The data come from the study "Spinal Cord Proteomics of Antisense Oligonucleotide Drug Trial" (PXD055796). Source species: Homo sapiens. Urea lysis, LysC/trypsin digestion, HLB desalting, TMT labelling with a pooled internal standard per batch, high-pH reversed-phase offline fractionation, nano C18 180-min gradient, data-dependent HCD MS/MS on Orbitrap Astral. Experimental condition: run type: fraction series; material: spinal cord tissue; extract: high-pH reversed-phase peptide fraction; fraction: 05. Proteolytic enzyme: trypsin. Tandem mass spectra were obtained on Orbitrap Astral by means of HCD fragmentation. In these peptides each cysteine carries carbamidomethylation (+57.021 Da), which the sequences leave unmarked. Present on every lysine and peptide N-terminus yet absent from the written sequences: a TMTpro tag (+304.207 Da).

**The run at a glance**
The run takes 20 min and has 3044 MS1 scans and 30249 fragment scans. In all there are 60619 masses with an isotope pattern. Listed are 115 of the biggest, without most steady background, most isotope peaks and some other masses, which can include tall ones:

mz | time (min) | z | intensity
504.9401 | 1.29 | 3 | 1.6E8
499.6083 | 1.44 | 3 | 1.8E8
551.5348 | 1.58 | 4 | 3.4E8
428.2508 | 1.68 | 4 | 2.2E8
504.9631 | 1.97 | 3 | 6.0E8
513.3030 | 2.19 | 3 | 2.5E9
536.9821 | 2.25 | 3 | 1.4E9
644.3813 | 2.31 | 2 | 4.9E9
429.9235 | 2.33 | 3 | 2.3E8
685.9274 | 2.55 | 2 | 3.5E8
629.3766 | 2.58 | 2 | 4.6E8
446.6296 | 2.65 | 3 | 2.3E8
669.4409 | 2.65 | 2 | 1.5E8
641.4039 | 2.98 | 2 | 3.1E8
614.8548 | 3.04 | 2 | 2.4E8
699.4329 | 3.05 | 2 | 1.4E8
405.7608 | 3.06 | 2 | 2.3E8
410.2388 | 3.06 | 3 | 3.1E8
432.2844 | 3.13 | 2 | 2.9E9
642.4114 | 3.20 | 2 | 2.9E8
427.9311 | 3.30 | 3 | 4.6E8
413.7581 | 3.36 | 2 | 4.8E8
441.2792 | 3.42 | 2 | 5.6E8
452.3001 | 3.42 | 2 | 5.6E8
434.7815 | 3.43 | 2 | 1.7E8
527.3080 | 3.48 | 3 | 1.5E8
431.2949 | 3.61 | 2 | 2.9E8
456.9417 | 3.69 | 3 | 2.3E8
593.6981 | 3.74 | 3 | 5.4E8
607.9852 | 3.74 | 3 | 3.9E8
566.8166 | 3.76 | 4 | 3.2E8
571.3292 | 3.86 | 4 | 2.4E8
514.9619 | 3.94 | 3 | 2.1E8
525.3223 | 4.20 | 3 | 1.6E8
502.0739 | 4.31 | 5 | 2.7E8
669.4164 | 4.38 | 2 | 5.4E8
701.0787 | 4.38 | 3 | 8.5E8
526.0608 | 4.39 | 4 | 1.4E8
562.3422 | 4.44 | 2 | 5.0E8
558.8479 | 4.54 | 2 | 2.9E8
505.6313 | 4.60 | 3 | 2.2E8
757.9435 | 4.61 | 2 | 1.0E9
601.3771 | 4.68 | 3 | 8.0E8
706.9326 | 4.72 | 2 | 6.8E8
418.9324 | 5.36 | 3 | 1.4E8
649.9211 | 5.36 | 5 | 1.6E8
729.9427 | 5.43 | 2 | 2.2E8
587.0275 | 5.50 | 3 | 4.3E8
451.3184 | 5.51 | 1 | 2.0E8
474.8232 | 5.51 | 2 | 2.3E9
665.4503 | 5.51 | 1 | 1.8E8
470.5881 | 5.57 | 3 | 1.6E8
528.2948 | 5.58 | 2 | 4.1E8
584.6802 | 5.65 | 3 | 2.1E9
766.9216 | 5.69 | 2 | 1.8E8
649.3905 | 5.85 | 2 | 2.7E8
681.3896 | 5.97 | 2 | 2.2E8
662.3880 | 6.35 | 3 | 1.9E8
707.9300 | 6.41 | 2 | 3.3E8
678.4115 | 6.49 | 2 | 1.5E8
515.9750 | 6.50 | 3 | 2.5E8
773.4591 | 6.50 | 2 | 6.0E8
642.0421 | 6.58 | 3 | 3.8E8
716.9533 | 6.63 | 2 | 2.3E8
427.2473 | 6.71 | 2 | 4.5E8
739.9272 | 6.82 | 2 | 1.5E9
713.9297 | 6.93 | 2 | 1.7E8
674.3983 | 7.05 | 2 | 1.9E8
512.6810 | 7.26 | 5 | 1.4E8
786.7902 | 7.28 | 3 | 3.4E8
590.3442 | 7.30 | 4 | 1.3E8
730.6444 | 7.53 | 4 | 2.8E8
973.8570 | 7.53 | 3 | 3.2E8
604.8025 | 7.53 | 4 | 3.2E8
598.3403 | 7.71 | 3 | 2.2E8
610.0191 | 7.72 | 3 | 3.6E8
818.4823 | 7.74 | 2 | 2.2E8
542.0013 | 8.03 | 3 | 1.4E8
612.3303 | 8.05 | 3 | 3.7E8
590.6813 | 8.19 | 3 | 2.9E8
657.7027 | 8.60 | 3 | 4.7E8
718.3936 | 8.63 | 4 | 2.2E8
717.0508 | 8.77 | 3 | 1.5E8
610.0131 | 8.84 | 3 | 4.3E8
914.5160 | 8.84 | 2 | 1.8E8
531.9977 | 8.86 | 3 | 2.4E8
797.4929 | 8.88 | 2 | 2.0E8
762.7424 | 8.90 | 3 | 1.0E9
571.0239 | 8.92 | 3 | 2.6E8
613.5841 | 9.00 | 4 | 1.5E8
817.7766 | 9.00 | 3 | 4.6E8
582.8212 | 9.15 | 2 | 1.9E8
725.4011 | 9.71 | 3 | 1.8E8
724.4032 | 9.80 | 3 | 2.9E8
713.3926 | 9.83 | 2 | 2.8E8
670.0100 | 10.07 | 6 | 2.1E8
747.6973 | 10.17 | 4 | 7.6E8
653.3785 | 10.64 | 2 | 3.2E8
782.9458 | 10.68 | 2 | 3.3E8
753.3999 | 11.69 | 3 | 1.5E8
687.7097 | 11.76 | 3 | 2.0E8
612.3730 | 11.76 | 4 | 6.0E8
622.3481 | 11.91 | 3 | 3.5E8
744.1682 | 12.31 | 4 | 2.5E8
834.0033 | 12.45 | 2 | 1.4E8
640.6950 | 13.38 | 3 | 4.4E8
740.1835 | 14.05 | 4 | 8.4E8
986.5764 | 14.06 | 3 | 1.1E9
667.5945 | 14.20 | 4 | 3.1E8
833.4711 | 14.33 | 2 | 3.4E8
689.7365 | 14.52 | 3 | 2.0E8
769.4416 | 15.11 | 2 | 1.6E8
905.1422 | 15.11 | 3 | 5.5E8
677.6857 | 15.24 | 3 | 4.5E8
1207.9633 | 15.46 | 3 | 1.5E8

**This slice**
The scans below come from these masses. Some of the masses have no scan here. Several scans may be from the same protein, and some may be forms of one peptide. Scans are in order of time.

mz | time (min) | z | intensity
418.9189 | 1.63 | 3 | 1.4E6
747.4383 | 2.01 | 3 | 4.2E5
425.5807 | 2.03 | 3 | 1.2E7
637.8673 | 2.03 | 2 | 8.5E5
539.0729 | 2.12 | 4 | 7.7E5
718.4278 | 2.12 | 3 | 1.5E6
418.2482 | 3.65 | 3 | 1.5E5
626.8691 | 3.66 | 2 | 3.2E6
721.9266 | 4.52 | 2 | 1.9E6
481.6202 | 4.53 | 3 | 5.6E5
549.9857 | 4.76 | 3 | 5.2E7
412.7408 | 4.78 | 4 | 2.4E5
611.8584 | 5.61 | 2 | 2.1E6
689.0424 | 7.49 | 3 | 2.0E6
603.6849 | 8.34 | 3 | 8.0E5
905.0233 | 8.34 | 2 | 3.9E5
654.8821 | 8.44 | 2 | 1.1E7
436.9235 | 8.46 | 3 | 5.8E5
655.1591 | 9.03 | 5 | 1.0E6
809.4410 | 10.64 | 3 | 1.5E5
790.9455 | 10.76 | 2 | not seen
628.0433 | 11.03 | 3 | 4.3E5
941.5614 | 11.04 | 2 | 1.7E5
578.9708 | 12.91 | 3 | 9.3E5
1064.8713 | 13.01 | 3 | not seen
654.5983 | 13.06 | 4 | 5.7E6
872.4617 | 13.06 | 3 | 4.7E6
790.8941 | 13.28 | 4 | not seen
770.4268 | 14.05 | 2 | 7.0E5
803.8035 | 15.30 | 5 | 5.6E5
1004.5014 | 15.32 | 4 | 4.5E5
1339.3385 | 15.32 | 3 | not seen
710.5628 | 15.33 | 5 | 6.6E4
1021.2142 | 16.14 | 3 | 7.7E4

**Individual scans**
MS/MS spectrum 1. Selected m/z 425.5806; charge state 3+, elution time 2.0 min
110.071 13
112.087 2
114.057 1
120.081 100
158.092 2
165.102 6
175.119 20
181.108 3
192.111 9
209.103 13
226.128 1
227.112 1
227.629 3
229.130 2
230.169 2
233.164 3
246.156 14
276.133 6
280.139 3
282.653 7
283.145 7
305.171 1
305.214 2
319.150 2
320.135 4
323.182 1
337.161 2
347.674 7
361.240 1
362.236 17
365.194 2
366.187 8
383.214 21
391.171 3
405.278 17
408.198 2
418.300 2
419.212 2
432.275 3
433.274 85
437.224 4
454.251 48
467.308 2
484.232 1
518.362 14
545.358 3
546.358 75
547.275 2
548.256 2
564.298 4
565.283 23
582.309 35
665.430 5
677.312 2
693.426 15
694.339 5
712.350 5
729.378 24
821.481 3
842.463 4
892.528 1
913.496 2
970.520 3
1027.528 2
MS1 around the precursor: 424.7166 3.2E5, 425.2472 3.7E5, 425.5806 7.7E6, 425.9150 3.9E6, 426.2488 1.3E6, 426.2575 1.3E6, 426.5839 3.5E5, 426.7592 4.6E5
Candidate: GALFQAHAR
Conf.: high
Protein: Acyl-coenzyme A thioesterase 2, mitochondrial (ACOT2, P49753) (or a close relative)
Labelled peaks: 175.119: y1, 246.156: y2, 383.214: y3, 192.111: y3^2+, 454.251: y4, 227.629: y4^2+, 582.309: y5, 729.378: y6, 365.194: y6^2+, 842.463: y7, 913.496: y8, 305.171: y8^3+, 362.236: b1, 433.274: b2, 546.358: b3, 693.426: b4, 821.481: b5, 892.528: b6, 158.092: y1-NH3, 229.130: y2-NH3, 366.187: y3-NH3, 437.224: y4-NH3, 565.283: y5-NH3, 283.145: y5-NH3^2+, 712.350: y6-NH3, 405.278: a2, 518.362: a3, 665.430: a4, 181.108: int AH-CO, 209.103: int AH, 276.133: int FQ, 280.139: int AHA, 337.161: int QAH, 408.198: int QAHA, 484.232: int FQAH, 110.071: imm H, 112.087: imm R-NH3, 120.081: imm F, 305.214: cleaved tag

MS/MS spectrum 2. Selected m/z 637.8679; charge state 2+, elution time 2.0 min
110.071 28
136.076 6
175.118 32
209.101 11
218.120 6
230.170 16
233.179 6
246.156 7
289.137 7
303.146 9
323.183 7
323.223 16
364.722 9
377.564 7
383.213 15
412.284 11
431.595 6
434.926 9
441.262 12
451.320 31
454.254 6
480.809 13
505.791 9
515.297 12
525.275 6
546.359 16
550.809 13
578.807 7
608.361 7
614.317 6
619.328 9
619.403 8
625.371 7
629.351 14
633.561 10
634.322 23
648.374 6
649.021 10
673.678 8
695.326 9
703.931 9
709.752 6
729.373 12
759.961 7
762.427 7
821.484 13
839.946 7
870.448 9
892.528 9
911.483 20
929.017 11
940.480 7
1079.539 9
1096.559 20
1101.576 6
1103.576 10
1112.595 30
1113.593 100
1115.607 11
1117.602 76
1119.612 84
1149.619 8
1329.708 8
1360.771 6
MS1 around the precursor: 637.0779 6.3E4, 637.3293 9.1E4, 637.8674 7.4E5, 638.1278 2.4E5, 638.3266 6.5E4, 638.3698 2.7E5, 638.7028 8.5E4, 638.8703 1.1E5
Same neutral mass as scan 1, in a different charge state and at about the same time. Recurring here: that scan's b3, b5, b6, y1, y2, y3, y4 and y6.
Candidate: GALFQAHAR
Conf.: high
Protein: Acyl-coenzyme A thioesterase 2, mitochondrial (ACOT2, P49753) (or a close relative)
Labelled peaks: 175.118: y1, 246.156: y2, 383.213: y3, 454.254: y4, 729.373: y6, 546.359: b3, 821.484: b5, 892.528: b6, 515.297: b7^2+, 550.809: b8^2+, 629.351: parent-NH3^2+, 110.071: imm H

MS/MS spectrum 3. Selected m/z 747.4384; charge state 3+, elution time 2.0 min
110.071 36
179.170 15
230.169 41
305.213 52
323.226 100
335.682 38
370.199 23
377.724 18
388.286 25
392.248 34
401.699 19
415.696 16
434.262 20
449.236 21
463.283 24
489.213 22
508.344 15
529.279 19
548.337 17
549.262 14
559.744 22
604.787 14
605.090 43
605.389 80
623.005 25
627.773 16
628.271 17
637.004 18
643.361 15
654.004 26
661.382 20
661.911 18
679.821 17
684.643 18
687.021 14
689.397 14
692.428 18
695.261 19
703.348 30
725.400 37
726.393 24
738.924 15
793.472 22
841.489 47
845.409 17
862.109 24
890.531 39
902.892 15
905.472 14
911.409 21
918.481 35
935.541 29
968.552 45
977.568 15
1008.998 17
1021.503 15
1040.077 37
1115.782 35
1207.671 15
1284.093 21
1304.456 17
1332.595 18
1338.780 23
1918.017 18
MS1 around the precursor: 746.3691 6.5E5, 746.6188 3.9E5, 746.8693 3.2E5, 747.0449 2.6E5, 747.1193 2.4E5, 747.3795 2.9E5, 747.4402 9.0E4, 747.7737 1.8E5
Candidate: SAPTQEKPTSPGK
Conf.: high
Protein: Sorbin and SH3 domain-containing protein 1 (SORBS1, Q9BX66)
Labelled peaks: 508.344: y2, 605.389: y3, 692.428: y4, 793.472: y5, 890.531: y6, 661.911: y7^2+, 392.248: b1, 463.283: b2, 661.382: b4, 918.481: b6, 643.361: b4-H2O, 305.213: cleaved tag

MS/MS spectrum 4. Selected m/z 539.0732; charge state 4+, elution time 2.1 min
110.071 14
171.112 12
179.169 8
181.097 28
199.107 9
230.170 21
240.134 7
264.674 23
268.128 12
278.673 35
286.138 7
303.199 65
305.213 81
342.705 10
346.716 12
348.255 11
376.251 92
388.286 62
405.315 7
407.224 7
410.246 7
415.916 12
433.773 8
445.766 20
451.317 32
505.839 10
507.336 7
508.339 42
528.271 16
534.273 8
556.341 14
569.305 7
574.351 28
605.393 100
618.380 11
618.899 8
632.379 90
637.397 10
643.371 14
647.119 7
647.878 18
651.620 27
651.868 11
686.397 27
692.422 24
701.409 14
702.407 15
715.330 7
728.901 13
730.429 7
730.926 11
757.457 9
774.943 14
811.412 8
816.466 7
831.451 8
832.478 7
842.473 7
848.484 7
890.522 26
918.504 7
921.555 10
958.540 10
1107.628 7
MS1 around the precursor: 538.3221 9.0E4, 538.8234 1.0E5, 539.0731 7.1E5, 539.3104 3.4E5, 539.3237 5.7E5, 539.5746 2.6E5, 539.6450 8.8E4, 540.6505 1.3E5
Relative to scan 3, this peptide measures about 87.03 Da lighter. Recurring here: scan 3's y2, y3, y4 and y6. Moved by the same mass: scan 3's b2 to 376.251 (b1 here), b4 to 574.351 (b3 here), b6 to 831.451 (b5 here).
Candidate: APTQEKPTSPGK
Conf.: high
Protein: Sorbin and SH3 domain-containing protein 1 (SORBS1, Q9BX66)
Labelled peaks: 451.317: y1, 508.339: y2, 605.393: y3, 303.199: y3^2+, 692.422: y4, 346.716: y4^2+, 890.522: y6, 445.766: y6^2+, 376.251: b1, 574.351: b3, 702.407: b4, 831.451: b5, 632.379: b6^2+, 774.943: b9^2+, 832.478: y10-NH3^2+, 556.341: b3-H2O, 348.255: a1, 171.112: int PT-CO, 181.097: int PT-H2O, 199.107: int PT, 268.128: int PTS-H2O, 286.138: int PTS, 305.213: cleaved tag

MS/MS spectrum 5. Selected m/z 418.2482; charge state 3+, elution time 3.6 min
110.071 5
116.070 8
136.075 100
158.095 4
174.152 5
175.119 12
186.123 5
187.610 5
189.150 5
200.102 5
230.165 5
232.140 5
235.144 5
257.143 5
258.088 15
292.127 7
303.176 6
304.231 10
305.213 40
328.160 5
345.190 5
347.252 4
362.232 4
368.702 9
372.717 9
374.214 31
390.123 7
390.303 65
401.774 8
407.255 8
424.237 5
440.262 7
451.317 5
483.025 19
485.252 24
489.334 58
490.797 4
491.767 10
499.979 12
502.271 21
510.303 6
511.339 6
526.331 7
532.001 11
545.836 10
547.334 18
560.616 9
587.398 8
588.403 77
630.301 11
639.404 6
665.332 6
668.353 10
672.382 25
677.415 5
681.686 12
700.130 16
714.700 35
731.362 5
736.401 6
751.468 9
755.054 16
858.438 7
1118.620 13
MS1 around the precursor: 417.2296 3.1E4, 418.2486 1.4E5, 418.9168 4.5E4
Candidate: LAVYQAGAR
Conf.: high
Protein: Apolipoprotein E (APOE, P02649)
Labelled peaks: 175.119: y1, 303.176: y3, 374.214: y4, 187.610: y4^2+, 502.271: y5, 665.332: y6, 489.334: b2, 588.403: b3, 751.468: b4, 158.095: y1-NH3, 485.252: y5-NH3, 390.303: a1, 200.102: int QA, 292.127: int YQ, 328.160: int QAGA, 136.075: imm Y, 305.213: cleaved tag

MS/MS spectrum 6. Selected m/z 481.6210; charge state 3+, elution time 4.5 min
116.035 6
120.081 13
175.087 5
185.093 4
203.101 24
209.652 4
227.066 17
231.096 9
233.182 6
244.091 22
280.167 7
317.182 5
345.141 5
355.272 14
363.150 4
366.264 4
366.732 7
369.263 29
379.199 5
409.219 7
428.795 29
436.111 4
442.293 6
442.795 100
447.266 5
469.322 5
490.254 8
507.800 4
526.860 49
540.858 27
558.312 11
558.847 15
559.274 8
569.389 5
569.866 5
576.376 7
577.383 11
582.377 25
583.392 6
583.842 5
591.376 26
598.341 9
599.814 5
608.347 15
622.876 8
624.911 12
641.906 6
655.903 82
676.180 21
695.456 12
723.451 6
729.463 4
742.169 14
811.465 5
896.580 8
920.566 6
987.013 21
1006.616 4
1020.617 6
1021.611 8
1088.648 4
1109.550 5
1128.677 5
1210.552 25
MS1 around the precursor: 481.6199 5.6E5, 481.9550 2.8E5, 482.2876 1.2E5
Candidate: KFPVTEN
Conf.: fairly high
Protein: Nicotinamide phosphoribosyltransferase (NAMPT, P43490)
Labelled peaks: 363.150: y3, 559.274: y5, 369.263: b1^2+, 442.795: b2^2+, 540.858: b4^2+, 591.376: b5^2+, 655.903: b6^2+, 116.035: y1-NH3, 244.091: y2-H2O, 345.141: y3-H2O, 582.377: b5-H2O^2+, 203.101: int TE-CO, 231.096: int TE, 120.081: imm F

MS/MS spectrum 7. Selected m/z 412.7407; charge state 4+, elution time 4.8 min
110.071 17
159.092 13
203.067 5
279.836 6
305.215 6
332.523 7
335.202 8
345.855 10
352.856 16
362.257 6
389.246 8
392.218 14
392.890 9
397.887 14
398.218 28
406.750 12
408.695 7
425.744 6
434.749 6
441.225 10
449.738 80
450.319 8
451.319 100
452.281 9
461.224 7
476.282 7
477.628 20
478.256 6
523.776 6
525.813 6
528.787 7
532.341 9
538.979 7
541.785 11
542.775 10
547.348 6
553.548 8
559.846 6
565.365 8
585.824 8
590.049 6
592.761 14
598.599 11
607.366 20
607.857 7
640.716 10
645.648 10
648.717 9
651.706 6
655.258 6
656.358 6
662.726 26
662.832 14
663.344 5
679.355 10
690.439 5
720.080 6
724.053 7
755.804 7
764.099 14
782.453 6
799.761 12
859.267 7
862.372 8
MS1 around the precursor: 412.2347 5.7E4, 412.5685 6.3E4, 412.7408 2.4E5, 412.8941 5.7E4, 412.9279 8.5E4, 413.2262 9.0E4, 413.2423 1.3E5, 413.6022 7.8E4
Candidate: LNHNDWIK
Conf.: high
Protein: V-type proton ATPase subunit C 1 (ATP6V1C1, P21283)
Labelled peaks: 451.319: y1, 532.341: b2, 335.202: b3^2+, 392.218: b4^2+, 449.738: b5^2+, 542.775: b6^2+, 441.225: b5-NH3^2+, 110.071: imm H, 159.092: imm W, 305.215: cleaved tag

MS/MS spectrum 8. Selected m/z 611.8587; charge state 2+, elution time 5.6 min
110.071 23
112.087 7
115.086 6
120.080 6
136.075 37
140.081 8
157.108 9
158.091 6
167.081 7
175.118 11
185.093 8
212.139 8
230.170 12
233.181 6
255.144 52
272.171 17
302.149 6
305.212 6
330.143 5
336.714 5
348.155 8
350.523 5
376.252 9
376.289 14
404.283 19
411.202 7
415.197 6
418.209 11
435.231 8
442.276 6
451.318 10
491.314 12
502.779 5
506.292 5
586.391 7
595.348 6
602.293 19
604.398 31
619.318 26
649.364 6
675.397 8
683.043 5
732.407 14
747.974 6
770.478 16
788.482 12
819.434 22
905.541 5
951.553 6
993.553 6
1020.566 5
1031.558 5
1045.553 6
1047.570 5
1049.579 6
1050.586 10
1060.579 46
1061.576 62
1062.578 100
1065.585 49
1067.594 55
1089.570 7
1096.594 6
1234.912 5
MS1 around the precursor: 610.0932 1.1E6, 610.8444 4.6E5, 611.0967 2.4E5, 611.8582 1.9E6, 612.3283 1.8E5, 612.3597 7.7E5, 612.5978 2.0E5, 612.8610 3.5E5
Candidate: VSLPSYPR
Conf.: high
Protein: Neurocan core protein (NCAN, O14594)
Labelled peaks: 175.118: y1, 272.171: y2, 435.231: y3, 619.318: y5, 732.407: y6, 819.434: y7, 404.283: b1, 491.314: b2, 604.398: b3, 788.482: b5, 951.553: b6, 157.108: y1-H2O, 158.091: y1-NH3, 255.144: y2-NH3, 418.209: y3-NH3, 602.293: y5-NH3, 586.391: b3-H2O, 770.478: b5-H2O, 376.289: a1, 330.143: int PSY-H2O, 348.155: int PSY, 112.087: imm R-NH3, 136.075: imm Y, 305.212: cleaved tag

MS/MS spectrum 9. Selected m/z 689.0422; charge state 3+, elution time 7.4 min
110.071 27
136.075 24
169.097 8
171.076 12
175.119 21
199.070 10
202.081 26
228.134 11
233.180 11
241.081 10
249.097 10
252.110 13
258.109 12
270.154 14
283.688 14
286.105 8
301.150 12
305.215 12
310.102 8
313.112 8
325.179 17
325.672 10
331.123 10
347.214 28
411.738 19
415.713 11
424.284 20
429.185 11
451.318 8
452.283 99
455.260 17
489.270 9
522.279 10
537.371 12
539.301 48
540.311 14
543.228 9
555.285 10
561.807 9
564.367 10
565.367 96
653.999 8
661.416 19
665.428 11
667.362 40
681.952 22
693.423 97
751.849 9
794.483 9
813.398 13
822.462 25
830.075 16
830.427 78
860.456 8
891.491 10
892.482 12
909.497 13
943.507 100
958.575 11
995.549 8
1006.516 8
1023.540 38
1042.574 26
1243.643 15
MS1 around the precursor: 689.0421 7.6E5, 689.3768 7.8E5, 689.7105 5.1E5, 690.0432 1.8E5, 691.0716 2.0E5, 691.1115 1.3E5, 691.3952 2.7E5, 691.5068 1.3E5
Candidate: FLQESNVLYQHNLR
Conf.: high
Protein: Signal transducer and activator of transcription 3 (STAT3, P40763)
Labelled peaks: 175.119: y1, 539.301: y4, 270.154: y4^2+, 667.362: y5, 830.427: y6, 415.713: y6^2+, 943.507: y7, 1042.574: y8, 1243.643: y10, 452.283: b1, 565.367: b2, 693.423: b3, 822.462: b4, 909.497: b5, 1023.540: b6, 522.279: y4-NH3, 325.672: y5-NH3^2+, 813.398: y6-NH3, 891.491: b5-H2O, 892.482: b5-NH3, 1006.516: b6-NH3, 424.284: a1, 537.371: a2, 665.428: a3, 995.549: a6, 202.081: int SN, 228.134: int NL, 252.110: int HN, 258.109: int QE, 301.150: int SNV, 313.112: int ESN-H2O, 331.123: int ESN, 429.185: int YQH, 543.228: int YQHN, 110.071: imm H, 136.075: imm Y, 305.215: cleaved tag

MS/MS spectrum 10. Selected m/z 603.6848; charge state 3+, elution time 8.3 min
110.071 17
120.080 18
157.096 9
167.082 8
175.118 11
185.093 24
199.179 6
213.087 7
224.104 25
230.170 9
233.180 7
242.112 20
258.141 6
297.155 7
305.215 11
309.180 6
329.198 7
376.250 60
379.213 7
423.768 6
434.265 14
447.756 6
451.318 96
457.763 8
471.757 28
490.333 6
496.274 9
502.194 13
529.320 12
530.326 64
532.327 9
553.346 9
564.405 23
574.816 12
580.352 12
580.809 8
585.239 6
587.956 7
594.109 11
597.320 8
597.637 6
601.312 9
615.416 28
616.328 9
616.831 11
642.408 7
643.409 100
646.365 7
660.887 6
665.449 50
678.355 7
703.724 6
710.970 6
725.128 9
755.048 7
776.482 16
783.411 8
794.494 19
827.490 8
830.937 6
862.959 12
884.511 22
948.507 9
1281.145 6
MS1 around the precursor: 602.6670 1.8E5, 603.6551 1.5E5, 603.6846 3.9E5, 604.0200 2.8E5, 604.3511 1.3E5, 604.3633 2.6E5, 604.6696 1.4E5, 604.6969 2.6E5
Candidate: APGIPSGMETLK
Conf.: high
Protein: Sulfotransferase 1A1 (SULT1A1, P50225)
Labelled peaks: 451.318: y1, 564.405: y2, 665.449: y3, 794.494: y4, 376.250: b1, 530.326: b3, 643.409: b4, 827.490: b6, 884.511: b7, 776.482: y4-H2O, 574.816: y8-H2O^2+, 615.416: a4, 157.096: int PS-CO, 167.082: int PS-H2O, 185.093: int PS, 224.104: int PSG-H2O, 242.112: int PSG, 502.194: int PSGME, 305.215: cleaved tag

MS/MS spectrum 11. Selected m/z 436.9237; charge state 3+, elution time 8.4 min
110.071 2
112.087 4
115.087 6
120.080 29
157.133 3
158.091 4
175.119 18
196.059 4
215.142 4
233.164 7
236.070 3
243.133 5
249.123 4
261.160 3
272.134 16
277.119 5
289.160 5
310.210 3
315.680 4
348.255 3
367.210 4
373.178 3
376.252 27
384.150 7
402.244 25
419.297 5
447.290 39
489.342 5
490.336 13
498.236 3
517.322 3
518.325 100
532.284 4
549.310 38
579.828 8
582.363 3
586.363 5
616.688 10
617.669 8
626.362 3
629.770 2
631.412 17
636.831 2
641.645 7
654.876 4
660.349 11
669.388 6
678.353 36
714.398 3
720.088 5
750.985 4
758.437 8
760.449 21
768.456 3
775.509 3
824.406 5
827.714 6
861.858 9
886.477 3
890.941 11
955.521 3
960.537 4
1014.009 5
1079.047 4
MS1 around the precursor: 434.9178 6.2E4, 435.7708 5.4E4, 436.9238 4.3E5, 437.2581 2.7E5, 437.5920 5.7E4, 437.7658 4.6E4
Candidate: AAALEFLNR
Conf.: high
Protein: Stress-induced-phosphoprotein 1 (STIP1, P31948)
Labelled peaks: 175.119: y1, 289.160: y2, 402.244: y3, 549.310: y4, 678.353: y5, 376.252: b1, 447.290: b2, 518.325: b3, 631.412: b4, 760.449: b5, 158.091: y1-NH3, 272.134: y2-NH3, 532.284: y4-NH3, 660.349: y5-H2O, 348.255: a1, 419.297: a2, 490.336: a3, 233.164: int FL-CO, 243.133: int LE, 249.123: int EF-CO, 261.160: int FL, 277.119: int EF, 112.087: imm R-NH3, 120.080: imm F

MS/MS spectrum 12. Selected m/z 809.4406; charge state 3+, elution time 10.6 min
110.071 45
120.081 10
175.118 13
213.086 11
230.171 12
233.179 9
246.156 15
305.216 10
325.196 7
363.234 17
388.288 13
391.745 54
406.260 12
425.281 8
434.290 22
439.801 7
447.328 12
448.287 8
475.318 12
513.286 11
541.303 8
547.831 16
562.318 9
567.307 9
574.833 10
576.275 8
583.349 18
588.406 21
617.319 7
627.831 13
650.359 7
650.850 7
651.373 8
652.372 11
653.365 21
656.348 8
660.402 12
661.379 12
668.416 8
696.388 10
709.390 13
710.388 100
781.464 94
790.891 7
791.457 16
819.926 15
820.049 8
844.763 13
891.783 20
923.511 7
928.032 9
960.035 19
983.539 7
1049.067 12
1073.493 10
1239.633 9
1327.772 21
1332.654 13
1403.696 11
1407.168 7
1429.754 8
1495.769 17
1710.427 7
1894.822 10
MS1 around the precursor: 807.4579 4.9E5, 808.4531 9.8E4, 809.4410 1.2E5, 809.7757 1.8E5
Candidate: no peptide assigned

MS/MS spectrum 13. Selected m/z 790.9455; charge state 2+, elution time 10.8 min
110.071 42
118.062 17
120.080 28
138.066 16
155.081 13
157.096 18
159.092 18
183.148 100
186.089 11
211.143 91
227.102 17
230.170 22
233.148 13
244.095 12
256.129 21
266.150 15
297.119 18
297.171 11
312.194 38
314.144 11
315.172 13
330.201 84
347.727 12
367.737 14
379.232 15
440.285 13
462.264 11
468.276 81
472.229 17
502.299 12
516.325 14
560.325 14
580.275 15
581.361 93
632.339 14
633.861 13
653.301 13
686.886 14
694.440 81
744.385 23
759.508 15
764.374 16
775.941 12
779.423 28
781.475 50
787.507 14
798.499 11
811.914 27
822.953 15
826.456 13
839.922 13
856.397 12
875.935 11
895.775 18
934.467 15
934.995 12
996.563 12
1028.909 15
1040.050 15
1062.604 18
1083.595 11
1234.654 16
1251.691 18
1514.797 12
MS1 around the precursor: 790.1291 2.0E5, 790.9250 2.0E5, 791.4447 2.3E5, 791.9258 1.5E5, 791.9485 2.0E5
Candidate: YLLSQSSPAPLT
Conf.: high
Protein: Twinfilin-1 (TWF1, Q12792)
Labelled peaks: 233.148: y2, 330.201: y3, 468.276: b1, 581.361: b2, 694.440: b3, 781.475: b4, 996.563: b6, 1083.595: b7, 1251.691: b9, 312.194: y3-H2O, 1234.654: b9-NH3, 440.285: a1, 256.129: int SPA, 266.150: int PAP, 379.232: int PAPL

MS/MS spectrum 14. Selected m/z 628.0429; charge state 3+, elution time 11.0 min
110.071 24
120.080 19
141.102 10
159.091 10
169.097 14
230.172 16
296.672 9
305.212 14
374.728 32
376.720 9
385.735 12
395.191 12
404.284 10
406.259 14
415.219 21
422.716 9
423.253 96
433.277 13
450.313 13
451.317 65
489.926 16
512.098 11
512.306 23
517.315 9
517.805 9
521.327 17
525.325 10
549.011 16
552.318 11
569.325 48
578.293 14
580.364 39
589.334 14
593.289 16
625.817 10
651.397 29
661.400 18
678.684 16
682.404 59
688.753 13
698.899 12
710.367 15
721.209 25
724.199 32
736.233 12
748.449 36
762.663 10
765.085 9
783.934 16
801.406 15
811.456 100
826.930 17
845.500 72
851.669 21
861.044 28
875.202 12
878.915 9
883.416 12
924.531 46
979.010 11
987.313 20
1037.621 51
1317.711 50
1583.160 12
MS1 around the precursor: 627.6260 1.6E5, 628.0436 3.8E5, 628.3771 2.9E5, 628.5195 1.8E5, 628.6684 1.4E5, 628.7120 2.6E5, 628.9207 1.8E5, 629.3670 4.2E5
Candidate: TYIELLPPAEK
Conf.: high
Protein: Sorbin and SH3 domain-containing protein 1 (SORBS1, Q9BX66)
Labelled peaks: 451.317: y1, 580.364: y2, 651.397: y3, 748.449: y4, 374.728: y4^2+, 845.500: y5, 423.253: y5^2+, 406.259: b1, 569.325: b2, 682.404: b3, 811.456: b4, 924.531: b5, 1037.621: b6, 141.102: int PA-CO, 169.097: int PA, 395.191: int PPAE, 305.212: cleaved tag

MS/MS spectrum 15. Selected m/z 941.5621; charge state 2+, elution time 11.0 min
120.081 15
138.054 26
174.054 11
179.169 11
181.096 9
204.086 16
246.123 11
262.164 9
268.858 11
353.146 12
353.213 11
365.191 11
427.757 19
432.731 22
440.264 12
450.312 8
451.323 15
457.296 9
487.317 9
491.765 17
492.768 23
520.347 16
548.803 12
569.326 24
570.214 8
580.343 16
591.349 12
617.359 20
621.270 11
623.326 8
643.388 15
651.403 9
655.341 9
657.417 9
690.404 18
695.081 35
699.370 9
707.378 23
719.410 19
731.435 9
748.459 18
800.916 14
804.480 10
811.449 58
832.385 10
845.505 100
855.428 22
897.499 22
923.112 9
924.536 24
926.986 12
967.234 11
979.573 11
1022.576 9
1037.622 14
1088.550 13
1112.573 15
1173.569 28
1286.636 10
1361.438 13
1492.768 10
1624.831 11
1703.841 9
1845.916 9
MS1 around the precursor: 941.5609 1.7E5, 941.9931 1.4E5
The same neutral mass as scan 14, at another charge and at about the same time. Shared peaks include that scan's b2, b4, b5, b6, y1, y3, y4 and y5.
Candidate: TYIELLPPAEK
Conf.: high
Protein: Sorbin and SH3 domain-containing protein 1 (SORBS1, Q9BX66)
Labelled peaks: 451.323: y1, 651.403: y3, 748.459: y4, 845.505: y5, 569.326: b2, 811.449: b4, 924.536: b5, 1037.622: b6, 731.435: y4-NH3

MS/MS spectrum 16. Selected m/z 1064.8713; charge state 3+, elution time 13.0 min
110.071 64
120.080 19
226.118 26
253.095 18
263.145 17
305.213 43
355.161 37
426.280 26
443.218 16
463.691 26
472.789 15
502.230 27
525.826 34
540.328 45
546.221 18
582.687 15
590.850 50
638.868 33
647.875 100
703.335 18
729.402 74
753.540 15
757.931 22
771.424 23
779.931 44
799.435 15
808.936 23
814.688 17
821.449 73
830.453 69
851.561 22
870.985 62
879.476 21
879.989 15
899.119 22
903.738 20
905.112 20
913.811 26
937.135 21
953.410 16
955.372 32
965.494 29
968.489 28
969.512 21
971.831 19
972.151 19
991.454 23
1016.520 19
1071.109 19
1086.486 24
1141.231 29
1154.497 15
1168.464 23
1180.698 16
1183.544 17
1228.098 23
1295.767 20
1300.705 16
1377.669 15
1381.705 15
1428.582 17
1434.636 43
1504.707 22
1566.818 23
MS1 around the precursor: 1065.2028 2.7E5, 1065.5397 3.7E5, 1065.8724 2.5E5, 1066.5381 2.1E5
Candidate: KNPMTNYTTVPQEFMDHSISPF
Conf.: medium
Protein: Sulfotransferase 1A1 (SULT1A1, P50225), if the peptide is right
Labelled peaks: 1434.636: y12, 851.561: b2, 426.280: b2^2+, 540.328: b4^2+, 1180.698: b5, 590.850: b5^2+, 647.875: b6^2+, 729.402: b7^2+, 779.931: b8^2+, 830.453: b9^2+, 879.989: b10^2+, 638.868: b6-H2O^2+, 771.424: b8-NH3^2+, 821.449: b9-H2O^2+, 870.985: b10-H2O^2+, 226.118: int PQ, 253.095: int DH, 355.161: int PQE, 502.230: int PQEF, 110.071: imm H, 120.080: imm F, 305.213: cleaved tag

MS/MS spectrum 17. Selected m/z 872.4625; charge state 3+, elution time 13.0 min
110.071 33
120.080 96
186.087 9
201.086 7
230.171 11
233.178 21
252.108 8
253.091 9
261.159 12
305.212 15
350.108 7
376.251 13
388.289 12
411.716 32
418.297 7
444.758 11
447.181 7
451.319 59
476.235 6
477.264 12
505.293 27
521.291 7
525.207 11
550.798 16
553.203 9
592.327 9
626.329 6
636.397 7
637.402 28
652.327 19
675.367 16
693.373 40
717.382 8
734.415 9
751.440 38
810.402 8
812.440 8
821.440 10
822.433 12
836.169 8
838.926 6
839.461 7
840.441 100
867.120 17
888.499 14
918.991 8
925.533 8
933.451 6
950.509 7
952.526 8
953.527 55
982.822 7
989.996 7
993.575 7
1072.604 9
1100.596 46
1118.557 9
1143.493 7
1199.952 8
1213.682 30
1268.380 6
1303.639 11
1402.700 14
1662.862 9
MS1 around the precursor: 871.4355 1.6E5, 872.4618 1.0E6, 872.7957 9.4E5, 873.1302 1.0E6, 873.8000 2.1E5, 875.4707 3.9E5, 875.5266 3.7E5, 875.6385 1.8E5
Candidate: AESTFLFLVGQDDHNWK
Conf.: high
Protein: Acyl-coenzyme A thioesterase 2, mitochondrial (ACOT2, P49753) (or a close relative)
Labelled peaks: 451.319: y1, 637.402: y2, 751.440: y3, 888.499: y4, 444.758: y4^2+, 1118.557: y6, 1303.639: y8, 652.327: y8^2+, 1402.700: y9, 1662.862: y11, 376.251: b1, 505.293: b2, 592.327: b3, 693.373: b4, 840.441: b5, 953.527: b6, 1100.596: b7, 1213.682: b8, 989.996: b15^2+, 734.415: y3-NH3, 675.367: b4-H2O, 822.433: b5-H2O, 925.533: a6, 1072.604: a7, 186.087: int GQ, 252.108: int HN, 253.091: int DH, 261.159: int FL, 110.071: imm H, 120.080: imm F, 305.212: cleaved tag

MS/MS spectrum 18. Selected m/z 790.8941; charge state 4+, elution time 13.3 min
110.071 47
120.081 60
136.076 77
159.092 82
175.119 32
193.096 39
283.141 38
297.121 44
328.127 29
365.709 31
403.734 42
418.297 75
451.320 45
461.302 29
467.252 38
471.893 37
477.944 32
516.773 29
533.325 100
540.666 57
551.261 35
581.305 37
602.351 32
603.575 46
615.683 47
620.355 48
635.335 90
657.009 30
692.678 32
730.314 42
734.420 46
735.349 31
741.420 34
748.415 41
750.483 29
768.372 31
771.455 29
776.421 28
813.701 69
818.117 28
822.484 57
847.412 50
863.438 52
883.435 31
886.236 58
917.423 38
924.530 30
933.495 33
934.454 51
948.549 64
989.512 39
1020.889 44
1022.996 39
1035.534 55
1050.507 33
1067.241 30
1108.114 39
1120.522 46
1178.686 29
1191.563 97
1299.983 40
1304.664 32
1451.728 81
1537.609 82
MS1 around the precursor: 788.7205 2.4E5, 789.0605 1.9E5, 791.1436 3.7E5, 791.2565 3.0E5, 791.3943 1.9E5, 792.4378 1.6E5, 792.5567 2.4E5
Candidate: LDSQNAQGYEWIFIAWSPDHSHVR
Conf.: high
Protein: Twinfilin-1 (TWF1, Q12792)
Labelled peaks: 175.119: y1, 635.335: y5, 847.412: y7, 283.141: y7^3+, 934.454: y8, 1120.522: y9, 1191.563: y10, 1304.664: y11, 1451.728: y12, 1050.507: y17^2+, 418.297: b1, 533.325: b2, 620.355: b3, 748.415: b4, 933.495: b6, 917.423: y8-NH3, 602.351: b3-H2O, 110.071: imm H, 120.081: imm F, 136.076: imm Y, 159.092: imm W

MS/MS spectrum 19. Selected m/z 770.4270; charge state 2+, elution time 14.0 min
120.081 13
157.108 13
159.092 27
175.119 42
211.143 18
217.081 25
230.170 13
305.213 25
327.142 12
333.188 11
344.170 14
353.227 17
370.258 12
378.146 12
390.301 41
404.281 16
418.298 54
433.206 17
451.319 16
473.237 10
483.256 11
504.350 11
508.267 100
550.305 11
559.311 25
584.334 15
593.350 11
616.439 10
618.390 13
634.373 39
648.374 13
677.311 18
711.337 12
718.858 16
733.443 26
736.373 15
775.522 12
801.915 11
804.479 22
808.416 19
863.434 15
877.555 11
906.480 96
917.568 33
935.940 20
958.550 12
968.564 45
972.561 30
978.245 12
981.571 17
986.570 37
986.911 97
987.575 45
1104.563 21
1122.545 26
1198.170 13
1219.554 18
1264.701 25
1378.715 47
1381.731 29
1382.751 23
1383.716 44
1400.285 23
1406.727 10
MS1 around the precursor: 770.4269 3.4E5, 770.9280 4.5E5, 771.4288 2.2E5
Candidate: ITDVALDFWR
Conf.: high
Protein: Torsin-1A (TOR1A, O14656)
Labelled peaks: 175.119: y1, 508.267: y3, 736.373: y5, 906.480: y7, 418.298: b1, 634.373: b3, 733.443: b4, 804.479: b5, 917.568: b6, 157.108: y1-H2O, 344.170: y2-NH3, 390.301: a1, 120.081: imm F, 159.092: imm W, 305.213: cleaved tag

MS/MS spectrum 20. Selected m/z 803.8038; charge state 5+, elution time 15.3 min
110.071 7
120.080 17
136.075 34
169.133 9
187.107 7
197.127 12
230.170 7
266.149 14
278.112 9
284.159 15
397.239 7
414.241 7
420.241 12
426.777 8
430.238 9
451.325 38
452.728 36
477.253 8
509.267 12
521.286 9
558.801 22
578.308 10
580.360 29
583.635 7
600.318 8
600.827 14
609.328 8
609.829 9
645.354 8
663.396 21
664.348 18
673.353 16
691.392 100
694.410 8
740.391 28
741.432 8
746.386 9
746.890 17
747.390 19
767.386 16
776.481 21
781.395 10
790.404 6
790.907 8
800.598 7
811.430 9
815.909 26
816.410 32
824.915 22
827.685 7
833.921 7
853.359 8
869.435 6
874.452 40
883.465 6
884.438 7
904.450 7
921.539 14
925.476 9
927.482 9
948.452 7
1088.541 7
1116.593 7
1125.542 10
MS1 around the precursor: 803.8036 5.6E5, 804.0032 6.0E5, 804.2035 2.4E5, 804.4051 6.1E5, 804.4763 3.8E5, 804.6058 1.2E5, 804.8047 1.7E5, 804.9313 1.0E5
Candidate: DAFEHIVTQFSSVPVSVVSDSYDIYNACEK
Conf.: high
Protein: Nicotinamide phosphoribosyltransferase (NAMPT, P43490)
Labelled peaks: 451.325: y1, 580.360: y2, 740.391: y3, 811.430: y4, 925.476: y5, 1088.541: y6, 1125.542: y17^2+, 420.241: b1, 767.386: b4, 904.450: b5, 452.728: b5^2+, 509.267: b6^2+, 1116.593: b7, 558.801: b7^2+, 609.328: b8^2+, 673.353: b9^2+, 746.890: b10^2+, 790.404: b11^2+, 833.921: b12^2+, 883.465: b13^2+, 600.318: b8-H2O^2+, 664.348: b9-H2O^2+, 781.395: b11-H2O^2+, 824.915: b12-H2O^2+, 874.452: b13-H2O^2+, 169.133: int VP-CO, 187.107: int SV, 197.127: int VP, 266.149: int SVP-H2O, 278.112: int YN, 284.159: int SVP, 110.071: imm H, 120.080: imm F, 136.075: imm Y, 609.829: b8^2+ iso1, 747.390: b10^2+ iso1, 790.907: b11^2+ iso1

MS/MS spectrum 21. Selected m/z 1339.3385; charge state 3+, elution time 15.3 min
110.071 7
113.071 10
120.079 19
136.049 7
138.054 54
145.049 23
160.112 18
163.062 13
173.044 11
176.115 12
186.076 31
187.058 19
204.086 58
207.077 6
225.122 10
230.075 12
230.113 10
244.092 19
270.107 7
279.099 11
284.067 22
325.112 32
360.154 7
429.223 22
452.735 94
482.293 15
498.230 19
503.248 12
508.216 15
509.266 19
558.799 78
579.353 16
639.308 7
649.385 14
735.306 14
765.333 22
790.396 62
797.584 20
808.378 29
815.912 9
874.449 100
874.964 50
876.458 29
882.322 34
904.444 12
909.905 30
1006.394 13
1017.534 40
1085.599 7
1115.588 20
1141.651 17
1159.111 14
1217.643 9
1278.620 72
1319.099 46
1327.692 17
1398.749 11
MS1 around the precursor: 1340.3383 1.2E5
Candidate: no confident match

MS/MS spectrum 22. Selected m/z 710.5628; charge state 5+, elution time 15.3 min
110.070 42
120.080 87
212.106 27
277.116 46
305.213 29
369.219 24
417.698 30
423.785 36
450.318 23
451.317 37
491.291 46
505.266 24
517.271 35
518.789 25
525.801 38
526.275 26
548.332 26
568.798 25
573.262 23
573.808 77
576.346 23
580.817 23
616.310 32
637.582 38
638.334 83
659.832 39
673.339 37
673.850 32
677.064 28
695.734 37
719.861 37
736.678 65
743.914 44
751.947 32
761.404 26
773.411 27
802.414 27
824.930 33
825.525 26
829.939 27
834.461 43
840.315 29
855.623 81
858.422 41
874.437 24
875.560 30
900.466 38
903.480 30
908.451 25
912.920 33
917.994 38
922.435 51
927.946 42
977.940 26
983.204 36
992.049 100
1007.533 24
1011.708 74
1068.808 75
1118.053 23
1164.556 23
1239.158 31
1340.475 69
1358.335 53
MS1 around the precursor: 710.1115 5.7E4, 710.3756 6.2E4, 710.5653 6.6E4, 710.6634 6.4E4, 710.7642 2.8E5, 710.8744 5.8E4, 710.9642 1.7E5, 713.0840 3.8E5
Candidate: TM(+15.99)ETLHLEYFEEAMNYLLSHPEVK
Conf.: fairly high
Protein: Acyl-coenzyme A thioesterase 2, mitochondrial (ACOT2, P49753)
Labelled peaks: 451.317: y1, 917.994: y13^2+, 517.271: b6^2+, 573.808: b7^2+, 638.334: b8^2+, 719.861: b9^2+, 922.435: b12^2+, 548.332: y7-H2O^2+, 743.914: y10-NH3^2+, 110.070: imm H, 120.080: imm F, 305.213: cleaved tag

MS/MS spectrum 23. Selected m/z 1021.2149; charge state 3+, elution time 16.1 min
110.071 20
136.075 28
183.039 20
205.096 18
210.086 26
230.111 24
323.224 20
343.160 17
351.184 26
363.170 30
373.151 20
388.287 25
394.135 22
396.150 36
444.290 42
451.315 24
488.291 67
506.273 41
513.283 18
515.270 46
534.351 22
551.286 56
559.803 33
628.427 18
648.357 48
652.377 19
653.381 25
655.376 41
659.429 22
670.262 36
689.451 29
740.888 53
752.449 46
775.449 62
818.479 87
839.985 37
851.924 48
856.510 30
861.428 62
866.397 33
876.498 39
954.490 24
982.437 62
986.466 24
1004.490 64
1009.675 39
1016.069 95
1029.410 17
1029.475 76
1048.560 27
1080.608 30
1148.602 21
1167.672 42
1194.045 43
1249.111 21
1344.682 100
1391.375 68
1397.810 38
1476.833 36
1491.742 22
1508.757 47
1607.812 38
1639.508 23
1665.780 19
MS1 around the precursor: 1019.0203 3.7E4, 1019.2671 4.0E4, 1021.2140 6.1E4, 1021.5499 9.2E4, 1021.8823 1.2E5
Candidate: EIIDTNGAGDAFVGGFLSQLVSDK
Conf.: fairly high
Protein: Adenosine kinase (ADK, P55263)
Labelled peaks: 451.315: y1, 653.381: y3, 752.449: y4, 1080.608: y7, 1397.810: y10, 775.449: b4, 876.498: b5, 1508.757: b12, 1607.812: b13, 488.291: y6-H2O^2+, 1344.682: b11-NH3, 1491.742: b12-NH3

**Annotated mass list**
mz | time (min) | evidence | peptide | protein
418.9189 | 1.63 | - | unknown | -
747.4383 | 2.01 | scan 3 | SAPTQEKPTSPGK | SORBS1
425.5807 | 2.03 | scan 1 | GALFQAHAR | ACOT2 (or a close relative)
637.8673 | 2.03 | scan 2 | GALFQAHAR | ACOT2 (or a close relative)
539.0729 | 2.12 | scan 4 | APTQEKPTSPGK | SORBS1
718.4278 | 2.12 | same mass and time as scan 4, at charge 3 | APTQEKPTSPGK | SORBS1
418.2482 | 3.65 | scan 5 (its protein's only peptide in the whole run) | LAVYQAGAR | APOE (rests on one peptide)
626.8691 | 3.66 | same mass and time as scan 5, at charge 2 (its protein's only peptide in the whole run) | LAVYQAGAR | APOE (rests on one peptide)
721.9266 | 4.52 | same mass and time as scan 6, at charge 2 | KFPVTEN | NAMPT
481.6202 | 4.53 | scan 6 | KFPVTEN | NAMPT
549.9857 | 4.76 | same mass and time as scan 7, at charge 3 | LNHNDWIK | ATP6V1C1
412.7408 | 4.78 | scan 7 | LNHNDWIK | ATP6V1C1
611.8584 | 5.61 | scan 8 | VSLPSYPR | NCAN
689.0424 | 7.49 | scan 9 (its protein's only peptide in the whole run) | FLQESNVLYQHNLR | STAT3 (rests on one peptide)
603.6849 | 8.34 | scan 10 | APGIPSGMETLK | SULT1A1
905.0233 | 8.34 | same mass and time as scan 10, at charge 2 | APGIPSGMETLK | SULT1A1
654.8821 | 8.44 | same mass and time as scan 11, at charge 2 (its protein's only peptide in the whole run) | AAALEFLNR | STIP1 (rests on one peptide)
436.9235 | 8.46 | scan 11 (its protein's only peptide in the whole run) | AAALEFLNR | STIP1 (rests on one peptide)
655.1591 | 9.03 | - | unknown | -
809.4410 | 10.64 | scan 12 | unknown | -
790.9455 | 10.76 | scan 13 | YLLSQSSPAPLT | TWF1
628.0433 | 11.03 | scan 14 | TYIELLPPAEK | SORBS1
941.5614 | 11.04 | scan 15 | TYIELLPPAEK | SORBS1
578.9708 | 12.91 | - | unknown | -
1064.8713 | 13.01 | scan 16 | KNPMTNYTTVPQEFMDHSISPF (uncertain) | SULT1A1, if the peptide is right
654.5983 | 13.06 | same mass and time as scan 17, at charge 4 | AESTFLFLVGQDDHNWK | ACOT2 (or a close relative)
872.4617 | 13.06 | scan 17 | AESTFLFLVGQDDHNWK | ACOT2 (or a close relative)
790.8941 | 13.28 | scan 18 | LDSQNAQGYEWIFIAWSPDHSHVR | TWF1
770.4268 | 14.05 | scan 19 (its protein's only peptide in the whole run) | ITDVALDFWR | TOR1A (rests on one peptide)
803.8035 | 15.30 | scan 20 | DAFEHIVTQFSSVPVSVVSDSYDIYNACEK | NAMPT
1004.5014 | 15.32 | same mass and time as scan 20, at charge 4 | DAFEHIVTQFSSVPVSVVSDSYDIYNACEK | NAMPT
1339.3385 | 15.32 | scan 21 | unknown | -
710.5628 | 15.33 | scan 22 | TM(+15.99)ETLHLEYFEEAMNYLLSHPEVK | ACOT2
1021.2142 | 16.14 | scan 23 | EIIDTNGAGDAFVGGFLSQLVSDK | ADK

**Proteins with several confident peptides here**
- Scans 1, 2, 17 and 22: 3 peptides of Acyl-coenzyme A thioesterase 2, mitochondrial (ACOT2, P49753). These scans cover residues 105-113, 261-284 and 376-392 of its 483 residues. 2 of the peptides could also come from a close relative.
- Scans 3, 4, 14 and 15: 3 peptides of Sorbin and SH3 domain-containing protein 1 (SORBS1, Q9BX66). These scans cover residues 341-353 and 845-855 of its 1292 residues.
- Scans 6 and 20: 2 peptides of Nicotinamide phosphoribosyltransferase (NAMPT, P43490). These scans cover residues 260-289 and 331-337 of its 491 residues.
- Scans 13 and 18: 2 peptides of Twinfilin-1 (TWF1, Q12792). These scans cover residues 73-96 and 137-148 of its 350 residues.